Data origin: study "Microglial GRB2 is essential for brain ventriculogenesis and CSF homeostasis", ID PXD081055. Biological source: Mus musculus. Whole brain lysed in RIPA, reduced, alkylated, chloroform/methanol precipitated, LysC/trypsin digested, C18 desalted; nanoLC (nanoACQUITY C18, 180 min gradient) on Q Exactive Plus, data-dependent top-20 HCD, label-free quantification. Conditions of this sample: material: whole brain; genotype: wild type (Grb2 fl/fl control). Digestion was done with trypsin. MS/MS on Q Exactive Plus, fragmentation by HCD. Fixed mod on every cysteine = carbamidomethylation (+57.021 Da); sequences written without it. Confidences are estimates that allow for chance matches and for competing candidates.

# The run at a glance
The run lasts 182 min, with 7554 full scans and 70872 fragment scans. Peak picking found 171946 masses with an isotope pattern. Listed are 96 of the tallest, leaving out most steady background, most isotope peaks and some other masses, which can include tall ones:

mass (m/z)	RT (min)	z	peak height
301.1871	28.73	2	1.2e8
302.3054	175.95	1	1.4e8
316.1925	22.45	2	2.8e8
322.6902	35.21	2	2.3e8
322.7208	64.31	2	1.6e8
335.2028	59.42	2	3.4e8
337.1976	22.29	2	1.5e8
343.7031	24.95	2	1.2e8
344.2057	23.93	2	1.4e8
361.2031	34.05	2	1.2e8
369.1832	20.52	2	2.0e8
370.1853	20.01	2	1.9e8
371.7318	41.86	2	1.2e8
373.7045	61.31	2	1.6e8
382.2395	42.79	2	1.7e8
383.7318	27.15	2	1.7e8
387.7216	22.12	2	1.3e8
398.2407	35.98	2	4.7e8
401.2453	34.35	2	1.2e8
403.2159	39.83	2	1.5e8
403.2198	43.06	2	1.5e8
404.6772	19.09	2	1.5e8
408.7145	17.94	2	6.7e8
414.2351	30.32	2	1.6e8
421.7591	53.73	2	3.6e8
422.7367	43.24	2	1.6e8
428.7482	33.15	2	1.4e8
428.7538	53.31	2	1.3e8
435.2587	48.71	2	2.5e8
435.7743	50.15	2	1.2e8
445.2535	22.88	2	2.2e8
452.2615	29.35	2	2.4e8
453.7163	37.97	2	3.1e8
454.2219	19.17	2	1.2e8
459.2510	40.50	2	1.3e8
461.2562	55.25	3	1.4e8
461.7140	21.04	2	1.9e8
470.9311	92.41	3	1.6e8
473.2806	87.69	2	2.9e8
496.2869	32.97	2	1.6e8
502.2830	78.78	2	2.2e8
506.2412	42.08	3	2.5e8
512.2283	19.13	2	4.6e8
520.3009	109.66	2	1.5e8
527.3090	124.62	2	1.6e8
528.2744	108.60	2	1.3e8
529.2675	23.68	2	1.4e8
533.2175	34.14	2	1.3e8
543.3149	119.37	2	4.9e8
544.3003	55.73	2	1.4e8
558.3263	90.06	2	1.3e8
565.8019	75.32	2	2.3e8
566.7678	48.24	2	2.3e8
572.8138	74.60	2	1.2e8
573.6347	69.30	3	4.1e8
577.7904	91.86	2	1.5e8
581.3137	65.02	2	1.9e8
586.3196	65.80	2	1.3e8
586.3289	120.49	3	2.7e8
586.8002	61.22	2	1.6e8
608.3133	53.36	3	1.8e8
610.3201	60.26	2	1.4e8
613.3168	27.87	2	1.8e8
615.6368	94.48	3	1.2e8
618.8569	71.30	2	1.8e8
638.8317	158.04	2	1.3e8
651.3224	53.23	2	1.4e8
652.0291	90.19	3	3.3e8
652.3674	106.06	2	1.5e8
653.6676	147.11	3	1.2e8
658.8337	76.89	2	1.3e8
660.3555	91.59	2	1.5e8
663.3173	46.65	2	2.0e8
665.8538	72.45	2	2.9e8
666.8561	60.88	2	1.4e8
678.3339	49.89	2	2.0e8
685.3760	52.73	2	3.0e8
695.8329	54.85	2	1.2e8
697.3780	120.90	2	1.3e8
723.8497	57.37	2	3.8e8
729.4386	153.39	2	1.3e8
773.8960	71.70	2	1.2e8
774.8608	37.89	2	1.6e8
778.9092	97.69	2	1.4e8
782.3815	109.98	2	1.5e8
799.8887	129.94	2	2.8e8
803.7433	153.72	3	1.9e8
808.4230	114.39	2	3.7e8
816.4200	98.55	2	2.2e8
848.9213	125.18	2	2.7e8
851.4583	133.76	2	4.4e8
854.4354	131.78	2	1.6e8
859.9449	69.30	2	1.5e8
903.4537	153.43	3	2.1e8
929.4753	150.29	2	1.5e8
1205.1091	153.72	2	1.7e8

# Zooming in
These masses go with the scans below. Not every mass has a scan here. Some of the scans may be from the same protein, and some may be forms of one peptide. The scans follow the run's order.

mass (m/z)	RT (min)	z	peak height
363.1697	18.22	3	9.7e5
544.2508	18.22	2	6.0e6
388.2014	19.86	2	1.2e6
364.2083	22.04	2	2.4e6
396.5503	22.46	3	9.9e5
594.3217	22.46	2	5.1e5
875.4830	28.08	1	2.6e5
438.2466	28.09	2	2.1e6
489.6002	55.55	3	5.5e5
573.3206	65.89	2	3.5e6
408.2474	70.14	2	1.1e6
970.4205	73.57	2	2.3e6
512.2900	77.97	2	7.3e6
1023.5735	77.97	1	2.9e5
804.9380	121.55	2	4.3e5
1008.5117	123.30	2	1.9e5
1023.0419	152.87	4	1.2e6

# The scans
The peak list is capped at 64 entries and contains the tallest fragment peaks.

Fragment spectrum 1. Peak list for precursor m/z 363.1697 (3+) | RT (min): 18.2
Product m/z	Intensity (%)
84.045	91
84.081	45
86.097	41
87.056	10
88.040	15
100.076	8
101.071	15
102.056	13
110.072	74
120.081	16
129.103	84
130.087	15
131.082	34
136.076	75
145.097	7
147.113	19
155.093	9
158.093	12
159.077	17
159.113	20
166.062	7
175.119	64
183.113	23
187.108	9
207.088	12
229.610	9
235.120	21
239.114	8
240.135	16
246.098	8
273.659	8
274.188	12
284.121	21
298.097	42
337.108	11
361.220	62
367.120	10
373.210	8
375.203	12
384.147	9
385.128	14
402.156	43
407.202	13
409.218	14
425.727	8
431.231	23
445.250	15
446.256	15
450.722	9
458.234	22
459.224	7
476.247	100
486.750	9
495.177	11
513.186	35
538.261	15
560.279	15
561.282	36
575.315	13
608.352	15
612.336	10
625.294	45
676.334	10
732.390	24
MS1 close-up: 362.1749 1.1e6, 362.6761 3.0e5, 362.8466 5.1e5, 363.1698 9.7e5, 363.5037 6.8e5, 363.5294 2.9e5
Assignment: HCSQVDSVR 99%
From: Src substrate cortactin (Cttn, Q60598)
Fragment matches:
- 175.119: y1
- 274.188: y2
- 361.220: y3
- 476.247: y4
- 575.315: y5
- 298.097: b2
- 385.128: b3
- 513.186: b4
- 158.093: y1-NH3
- 458.234: y4-H2O
- 459.224: y4-NH3
- 367.120: b3-H2O
- 495.177: b4-H2O
- 84.045: immonium Q-NH3
- 88.040: immonium D
- 101.071: immonium Q
- 110.072: immonium H

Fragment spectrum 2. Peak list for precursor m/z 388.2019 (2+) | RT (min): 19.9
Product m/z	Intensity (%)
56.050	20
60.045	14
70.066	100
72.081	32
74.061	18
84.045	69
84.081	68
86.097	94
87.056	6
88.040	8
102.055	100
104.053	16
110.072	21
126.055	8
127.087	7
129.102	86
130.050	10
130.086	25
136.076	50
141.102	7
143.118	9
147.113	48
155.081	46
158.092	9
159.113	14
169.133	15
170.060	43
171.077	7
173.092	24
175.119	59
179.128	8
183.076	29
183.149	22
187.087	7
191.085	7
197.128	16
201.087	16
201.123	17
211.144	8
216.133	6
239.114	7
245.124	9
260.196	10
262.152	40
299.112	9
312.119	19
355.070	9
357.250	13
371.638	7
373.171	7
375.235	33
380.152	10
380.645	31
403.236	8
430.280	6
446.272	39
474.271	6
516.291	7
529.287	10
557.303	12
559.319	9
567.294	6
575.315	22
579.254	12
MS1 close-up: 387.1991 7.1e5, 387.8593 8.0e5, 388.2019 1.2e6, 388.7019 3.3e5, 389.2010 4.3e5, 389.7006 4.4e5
Assignment: EAEALSR 99%
From: Partner of Y14 and mago (Pym1, Q8CHP5)
Fragment matches:
- 175.119: y1
- 262.152: y2
- 375.235: y3
- 446.272: y4
- 575.315: y5
- 201.087: b2
- 158.092: y1-NH3
- 245.124: y2-NH3
- 557.303: y5-H2O
- 183.076: b2-H2O
- 312.119: b3-H2O
- 102.055: a1
- 173.092: a2
- 60.045: immonium S
- 84.045: immonium E-H2O
- 86.097: immonium L/I

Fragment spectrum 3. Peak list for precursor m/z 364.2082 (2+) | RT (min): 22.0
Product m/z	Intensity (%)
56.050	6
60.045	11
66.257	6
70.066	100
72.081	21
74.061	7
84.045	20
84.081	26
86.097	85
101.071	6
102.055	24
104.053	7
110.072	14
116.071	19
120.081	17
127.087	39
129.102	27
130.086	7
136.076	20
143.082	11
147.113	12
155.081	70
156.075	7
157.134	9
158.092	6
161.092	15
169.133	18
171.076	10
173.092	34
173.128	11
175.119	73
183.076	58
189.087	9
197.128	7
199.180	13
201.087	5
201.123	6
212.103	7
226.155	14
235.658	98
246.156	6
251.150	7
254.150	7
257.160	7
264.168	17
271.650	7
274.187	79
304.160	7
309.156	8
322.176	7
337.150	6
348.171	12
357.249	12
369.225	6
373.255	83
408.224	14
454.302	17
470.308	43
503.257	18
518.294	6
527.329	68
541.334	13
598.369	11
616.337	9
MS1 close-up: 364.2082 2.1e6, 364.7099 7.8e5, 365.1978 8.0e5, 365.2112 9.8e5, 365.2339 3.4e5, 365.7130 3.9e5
Assignment: EAGPVVR 99%
From: Disks large homolog 3 (Dlg3, P70175)
Fragment matches:
- 175.119: y1
- 274.187: y2
- 373.255: y3
- 470.308: y4
- 235.658: y4++
- 527.329: y5
- 264.168: y5++
- 598.369: y6
- 201.087: b2
- 158.092: y1-NH3
- 257.160: y2-NH3
- 183.076: b2-H2O
- 337.150: b4-H2O
- 102.055: a1
- 173.092: a2
- 127.087: GP-CO internal
- 155.081: GP internal
- 169.133: PV-CO internal
- 197.128: PV internal
- 254.150: GPV internal
- 70.066: immonium P
- 72.081: immonium V
- 84.045: immonium E-H2O

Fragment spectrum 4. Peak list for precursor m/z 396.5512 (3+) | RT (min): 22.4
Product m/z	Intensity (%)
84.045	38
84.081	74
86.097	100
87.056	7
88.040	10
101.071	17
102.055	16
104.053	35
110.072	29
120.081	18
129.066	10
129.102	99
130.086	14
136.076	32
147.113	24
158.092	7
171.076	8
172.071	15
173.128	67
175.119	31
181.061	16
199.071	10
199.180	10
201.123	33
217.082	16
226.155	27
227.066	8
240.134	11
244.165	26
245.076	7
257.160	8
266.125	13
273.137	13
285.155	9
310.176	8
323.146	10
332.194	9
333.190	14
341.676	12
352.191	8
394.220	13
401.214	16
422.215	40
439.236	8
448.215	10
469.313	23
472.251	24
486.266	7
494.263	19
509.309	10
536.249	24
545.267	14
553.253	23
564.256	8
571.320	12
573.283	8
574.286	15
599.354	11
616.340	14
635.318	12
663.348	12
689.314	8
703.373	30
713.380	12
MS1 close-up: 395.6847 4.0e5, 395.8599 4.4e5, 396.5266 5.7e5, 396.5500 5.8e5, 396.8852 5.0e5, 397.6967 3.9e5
Assignment: TVGNLSSKPER 99%
From: Phosphatidylinositol 4-phosphate 5-kinase type-1 gamma (Pip5k1c, O70161)
Fragment matches:
- 175.119: y1
- 401.214: y3
- 616.340: y5
- 703.373: y6
- 352.191: y6++
- 494.263: y9++
- 201.123: b2
- 394.220: b8++
- 158.092: y1-NH3
- 240.134: b3-H2O
- 173.128: a2
- 285.155: GNL internal
- 84.045: immonium E-H2O
- 84.081: immonium K-NH3
- 86.097: immonium L/I
- 87.056: immonium N
- 102.055: immonium E

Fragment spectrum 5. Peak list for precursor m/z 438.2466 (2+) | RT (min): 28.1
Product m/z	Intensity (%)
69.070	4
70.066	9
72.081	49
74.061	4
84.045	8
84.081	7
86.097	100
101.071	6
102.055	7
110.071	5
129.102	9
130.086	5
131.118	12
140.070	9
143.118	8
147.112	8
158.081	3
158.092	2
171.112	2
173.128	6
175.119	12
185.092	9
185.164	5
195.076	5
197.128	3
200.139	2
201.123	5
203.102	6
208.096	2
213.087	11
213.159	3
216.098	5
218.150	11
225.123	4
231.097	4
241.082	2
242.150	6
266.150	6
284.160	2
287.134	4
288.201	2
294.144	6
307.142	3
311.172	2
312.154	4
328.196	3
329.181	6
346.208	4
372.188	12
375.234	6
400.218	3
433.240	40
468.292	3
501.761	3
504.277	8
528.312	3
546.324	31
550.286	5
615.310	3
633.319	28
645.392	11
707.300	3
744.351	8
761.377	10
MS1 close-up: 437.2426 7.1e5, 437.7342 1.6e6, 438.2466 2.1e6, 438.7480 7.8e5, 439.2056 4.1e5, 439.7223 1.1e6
Assignment: ETVLSQAK 99%
From: A-kinase anchor protein 5 (Akap5, D3YVF0)
Fragment matches:
- 147.112: y1
- 218.150: y2
- 346.208: y3
- 433.240: y4
- 546.324: y5
- 645.392: y6
- 231.097: b2
- 129.102: y1-H2O
- 130.086: y1-NH3
- 200.139: y2-H2O
- 201.123: y2-NH3
- 328.196: y3-H2O
- 329.181: y3-NH3
- 528.312: y5-H2O
- 213.087: b2-H2O
- 312.154: b3-H2O
- 102.055: a1
- 203.102: a2
- 185.164: VL-CO internal
- 213.159: VL internal
- 216.098: SQ internal
- 287.134: SQA internal
- 400.218: LSQA internal
- 72.081: immonium V
- 74.061: immonium T
- 84.045: immonium E-H2O
- 84.081: immonium K-NH3
- 86.097: immonium L/I
- 101.071: immonium Q

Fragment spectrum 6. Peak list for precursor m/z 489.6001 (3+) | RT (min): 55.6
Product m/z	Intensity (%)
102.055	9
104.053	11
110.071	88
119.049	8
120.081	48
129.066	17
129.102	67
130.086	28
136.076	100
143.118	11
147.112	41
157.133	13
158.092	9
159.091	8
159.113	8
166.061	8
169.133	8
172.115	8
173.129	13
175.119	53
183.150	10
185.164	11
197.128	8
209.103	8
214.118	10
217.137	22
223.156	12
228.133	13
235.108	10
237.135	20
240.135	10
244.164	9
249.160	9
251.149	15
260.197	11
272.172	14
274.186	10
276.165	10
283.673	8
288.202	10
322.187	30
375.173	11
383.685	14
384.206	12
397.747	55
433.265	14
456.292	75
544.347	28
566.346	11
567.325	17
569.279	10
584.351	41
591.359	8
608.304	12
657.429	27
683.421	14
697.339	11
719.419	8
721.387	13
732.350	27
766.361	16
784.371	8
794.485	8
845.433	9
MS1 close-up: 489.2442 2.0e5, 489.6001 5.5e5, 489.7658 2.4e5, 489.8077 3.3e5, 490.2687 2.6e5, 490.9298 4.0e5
Assignment: VHFANQSVQPLAR 99%
From: Cilia- and flagella-associated protein 36 (Cfap36, Q8C6E0)
Fragment matches:
- 175.119: y1
- 456.292: y4
- 584.351: y5
- 683.421: y6
- 237.135: b2
- 384.206: b3
- 569.279: b5
- 697.339: b6
- 784.371: b7
- 158.092: y1-NH3
- 567.325: y5-NH3
- 766.361: b7-H2O
- 383.685: b7-H2O++
- 110.071: immonium H
- 120.081: immonium F
Likely also present: LAHLGVQIK/2 at m/z 489.81, with y1 147.112, y2 260.197, b3 322.187, y5 544.347, b6 591.359, y6 657.429, b7 719.419, y7 794.485

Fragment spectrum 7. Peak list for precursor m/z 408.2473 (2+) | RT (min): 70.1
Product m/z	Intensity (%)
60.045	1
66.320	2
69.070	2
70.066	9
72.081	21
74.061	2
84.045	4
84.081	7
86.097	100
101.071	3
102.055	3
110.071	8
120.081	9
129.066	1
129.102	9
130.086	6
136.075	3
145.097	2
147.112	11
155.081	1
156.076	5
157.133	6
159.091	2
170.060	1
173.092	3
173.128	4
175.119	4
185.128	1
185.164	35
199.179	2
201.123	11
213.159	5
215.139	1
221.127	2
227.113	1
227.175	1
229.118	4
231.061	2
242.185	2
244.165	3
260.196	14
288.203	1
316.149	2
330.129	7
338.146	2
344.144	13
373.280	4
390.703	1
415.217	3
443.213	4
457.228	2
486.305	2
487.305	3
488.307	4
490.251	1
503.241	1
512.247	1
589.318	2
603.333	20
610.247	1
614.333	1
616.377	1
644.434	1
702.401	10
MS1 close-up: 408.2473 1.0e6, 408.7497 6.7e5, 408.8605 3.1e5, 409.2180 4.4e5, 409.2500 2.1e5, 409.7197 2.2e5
Assignment: LVDDILK 99%
From: Ras-related protein Rab-12 (Rab12, P35283)
Fragment matches:
- 147.112: y1
- 260.196: y2
- 373.280: y3
- 488.307: y4
- 603.333: y5
- 702.401: y6
- 213.159: b2
- 443.213: b4
- 129.102: y1-H2O
- 130.086: y1-NH3
- 242.185: y2-H2O
- 185.164: a2
- 415.217: a4
- 199.179: IL-CO internal
- 201.123: DI-CO internal
- 227.175: IL internal
- 229.118: DI internal
- 231.061: DD internal
- 330.129: VDD internal
- 344.144: DDI internal
- 457.228: DDIL internal
- 72.081: immonium V
- 84.081: immonium K-NH3
- 86.097: immonium L/I

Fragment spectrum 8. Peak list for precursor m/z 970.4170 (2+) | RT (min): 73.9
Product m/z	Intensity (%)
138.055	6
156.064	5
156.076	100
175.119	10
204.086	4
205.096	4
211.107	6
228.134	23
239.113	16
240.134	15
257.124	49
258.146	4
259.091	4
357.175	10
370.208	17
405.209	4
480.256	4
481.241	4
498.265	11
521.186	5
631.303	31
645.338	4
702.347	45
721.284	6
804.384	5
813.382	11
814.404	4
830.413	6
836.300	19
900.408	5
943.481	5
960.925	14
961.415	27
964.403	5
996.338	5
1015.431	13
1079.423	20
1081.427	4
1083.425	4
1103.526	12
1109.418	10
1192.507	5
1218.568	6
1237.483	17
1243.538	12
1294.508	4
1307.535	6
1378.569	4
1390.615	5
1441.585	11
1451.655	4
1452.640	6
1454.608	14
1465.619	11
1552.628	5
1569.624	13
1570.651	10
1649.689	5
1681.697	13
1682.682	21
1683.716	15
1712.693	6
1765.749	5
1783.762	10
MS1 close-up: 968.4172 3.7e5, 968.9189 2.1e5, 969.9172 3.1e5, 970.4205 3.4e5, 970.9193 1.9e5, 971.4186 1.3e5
Assignment: VQEEFDIDM[Oxidation]DAPETER 99%
From: Calmodulin regulator protein PCP4 (Pcp4, P63054)
Fragment matches:
- 175.119: y1
- 405.209: y3
- 631.303: y5
- 702.347: y6
- 964.403: y8
- 1079.423: y9
- 1192.507: y10
- 1307.535: y11
- 1454.608: y12
- 1712.693: y14
- 228.134: b2
- 357.175: b3
- 900.408: y8-CH4SO
- 1015.431: y9-CH4SO
- 1243.538: y11-CH4SO
- 1390.615: y12-CH4SO
- 211.107: b2-NH3
- 961.415: precursor-H2O++
- 521.186: EEFD internal

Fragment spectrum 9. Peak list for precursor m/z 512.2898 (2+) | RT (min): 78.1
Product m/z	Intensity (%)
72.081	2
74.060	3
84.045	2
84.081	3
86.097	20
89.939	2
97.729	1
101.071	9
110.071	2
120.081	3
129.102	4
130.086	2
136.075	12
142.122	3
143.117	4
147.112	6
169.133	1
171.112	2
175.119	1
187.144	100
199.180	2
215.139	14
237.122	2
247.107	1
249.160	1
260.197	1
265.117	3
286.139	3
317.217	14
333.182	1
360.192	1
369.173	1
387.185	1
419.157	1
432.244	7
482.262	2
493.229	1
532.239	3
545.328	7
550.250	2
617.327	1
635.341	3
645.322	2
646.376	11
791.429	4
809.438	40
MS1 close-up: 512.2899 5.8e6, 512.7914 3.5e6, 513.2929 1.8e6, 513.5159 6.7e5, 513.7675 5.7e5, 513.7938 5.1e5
Assignment: TIYTIDGLK 99%
From: Serine/threonine-protein kinase DCLK1 (Dclk1, Q9JLM8)
Fragment matches:
- 147.112: y1
- 260.197: y2
- 317.217: y3
- 432.244: y4
- 545.328: y5
- 646.376: y6
- 809.438: y7
- 215.139: b2
- 129.102: y1-H2O
- 130.086: y1-NH3
- 791.429: y7-H2O
- 360.192: b3-H2O
- 74.060: a1
- 187.144: a2
- 143.117: GL-CO internal
- 171.112: GL internal
- 237.122: YT-CO internal
- 247.107: YT-H2O internal
- 265.117: YT internal
- 286.139: IDG internal
- 387.185: TIDG internal
- 493.229: YTID internal
- 84.081: immonium K-NH3
- 86.097: immonium L/I
- 136.075: immonium Y

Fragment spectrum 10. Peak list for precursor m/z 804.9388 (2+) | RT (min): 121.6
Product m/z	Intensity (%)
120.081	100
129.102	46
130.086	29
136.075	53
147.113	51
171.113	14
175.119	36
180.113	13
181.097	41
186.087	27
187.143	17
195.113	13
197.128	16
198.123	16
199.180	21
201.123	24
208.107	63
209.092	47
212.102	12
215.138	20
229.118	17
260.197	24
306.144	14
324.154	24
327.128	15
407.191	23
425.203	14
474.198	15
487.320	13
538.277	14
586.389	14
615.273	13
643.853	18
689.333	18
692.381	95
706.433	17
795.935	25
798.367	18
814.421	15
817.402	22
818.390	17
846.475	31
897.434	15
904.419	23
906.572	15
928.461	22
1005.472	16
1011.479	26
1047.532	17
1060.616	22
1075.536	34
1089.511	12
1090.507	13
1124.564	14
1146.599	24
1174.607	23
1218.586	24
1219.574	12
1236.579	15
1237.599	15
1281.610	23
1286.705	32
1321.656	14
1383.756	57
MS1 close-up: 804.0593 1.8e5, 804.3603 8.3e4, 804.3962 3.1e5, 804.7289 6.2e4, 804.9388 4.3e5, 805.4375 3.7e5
Assignment: QPPPETIMEVNLLK 99%
From: Disks large homolog 3 (Dlg3, P70175)
Fragment matches:
- 147.113: y1
- 260.197: y2
- 487.320: y4
- 586.389: y5
- 846.475: y7
- 1060.616: y9
- 1286.705: y11
- 643.853: y11++
- 1383.756: y12
- 692.381: y12++
- 1236.579: b11
- 129.102: y1-H2O
- 130.086: y1-NH3
- 208.107: b2-H2O
- 209.092: b2-NH3
- 306.144: b3-NH3
- 1005.472: b9-H2O
- 1218.586: b11-H2O
- 1219.574: b11-NH3
- 198.123: a2
- 795.935: precursor-H2O++
- 324.154: PPE internal
- 425.203: PPET internal

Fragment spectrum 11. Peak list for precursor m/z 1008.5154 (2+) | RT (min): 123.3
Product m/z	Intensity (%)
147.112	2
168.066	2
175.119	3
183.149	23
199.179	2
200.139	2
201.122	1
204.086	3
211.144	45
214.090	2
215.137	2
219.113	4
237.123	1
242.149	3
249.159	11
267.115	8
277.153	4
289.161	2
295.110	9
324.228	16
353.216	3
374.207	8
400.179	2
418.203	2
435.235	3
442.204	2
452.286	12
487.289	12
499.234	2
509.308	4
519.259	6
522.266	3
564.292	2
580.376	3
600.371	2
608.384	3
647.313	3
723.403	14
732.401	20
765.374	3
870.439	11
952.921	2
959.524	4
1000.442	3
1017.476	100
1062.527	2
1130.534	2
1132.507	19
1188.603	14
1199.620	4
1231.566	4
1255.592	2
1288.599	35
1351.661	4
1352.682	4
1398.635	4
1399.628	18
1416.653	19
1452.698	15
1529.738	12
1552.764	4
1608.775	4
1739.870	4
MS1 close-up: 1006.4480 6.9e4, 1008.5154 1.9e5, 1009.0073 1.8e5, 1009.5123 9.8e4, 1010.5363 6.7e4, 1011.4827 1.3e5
Assignment: YIPLIQGVDPCLQTENR 99%
From: Disco interacting protein 2 homolog A (Dip2a, D3Z7D3)
Fragment matches:
- 175.119: y1
- 289.161: y2
- 418.203: y3
- 519.259: y4
- 647.313: y5
- 1017.476: y8
- 1132.507: y9
- 1231.566: y10
- 1288.599: y11
- 1416.653: y12
- 1529.738: y13
- 765.374: y13++
- 1739.870: y15
- 870.439: y15++
- 277.153: b2
- 374.207: b3
- 487.289: b4
- 600.371: b5
- 1000.442: y8-NH3
- 1398.635: y12-H2O
- 1399.628: y12-NH3
- 1352.682: b12-NH3
- 249.159: a2
- 183.149: IP-CO internal
- 211.144: IP internal
- 242.149: IQ internal
- 324.228: IPL internal
- 400.179: QGVD internal
- 452.286: PLIQ internal
- 499.234: PCLQ internal
- 509.308: PLIQG internal

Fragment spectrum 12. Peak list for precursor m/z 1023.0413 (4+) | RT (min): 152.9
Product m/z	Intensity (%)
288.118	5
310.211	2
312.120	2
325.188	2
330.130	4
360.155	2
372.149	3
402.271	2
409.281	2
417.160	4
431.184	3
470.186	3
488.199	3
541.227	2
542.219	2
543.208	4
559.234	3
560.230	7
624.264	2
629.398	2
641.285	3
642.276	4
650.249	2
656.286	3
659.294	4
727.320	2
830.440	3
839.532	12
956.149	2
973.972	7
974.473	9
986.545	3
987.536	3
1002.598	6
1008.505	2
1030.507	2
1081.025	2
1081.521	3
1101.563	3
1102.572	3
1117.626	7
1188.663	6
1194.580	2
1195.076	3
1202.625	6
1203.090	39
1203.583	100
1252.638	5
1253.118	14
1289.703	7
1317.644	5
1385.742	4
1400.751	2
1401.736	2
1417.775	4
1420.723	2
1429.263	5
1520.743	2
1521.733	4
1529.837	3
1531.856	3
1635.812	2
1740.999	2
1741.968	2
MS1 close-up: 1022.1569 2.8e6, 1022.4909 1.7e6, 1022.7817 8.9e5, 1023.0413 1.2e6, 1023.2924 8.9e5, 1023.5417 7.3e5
Assignment: no peptide assigned

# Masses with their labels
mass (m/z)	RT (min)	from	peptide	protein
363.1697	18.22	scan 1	HCSQVDSVR	Cttn
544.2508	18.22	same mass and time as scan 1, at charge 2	HCSQVDSVR	Cttn
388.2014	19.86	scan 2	EAEALSR	Pym1
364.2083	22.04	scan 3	EAGPVVR	Dlg3
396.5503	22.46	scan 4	TVGNLSSKPER	Pip5k1c
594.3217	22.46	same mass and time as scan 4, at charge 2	TVGNLSSKPER	Pip5k1c
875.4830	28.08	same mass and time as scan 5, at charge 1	ETVLSQAK	Akap5
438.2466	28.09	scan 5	ETVLSQAK	Akap5
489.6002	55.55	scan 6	VHFANQSVQPLAR	Cfap36
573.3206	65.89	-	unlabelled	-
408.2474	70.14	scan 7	LVDDILK	Rab12
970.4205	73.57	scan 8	VQEEFDIDM[Oxidation]DAPETER	Pcp4
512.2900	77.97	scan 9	TIYTIDGLK	Dclk1
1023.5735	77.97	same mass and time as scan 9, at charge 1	TIYTIDGLK	Dclk1
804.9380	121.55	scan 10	QPPPETIMEVNLLK	Dlg3
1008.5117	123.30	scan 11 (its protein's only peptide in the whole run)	YIPLIQGVDPCLQTENR	Dip2a (rests on one peptide)
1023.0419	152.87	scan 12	unlabelled	-

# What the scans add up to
- Scans 3 and 10: 2 peptides of Disks large homolog 3 (Dlg3, P70175). These scans cover residues 223-229 and 236-249 of its 849 residues.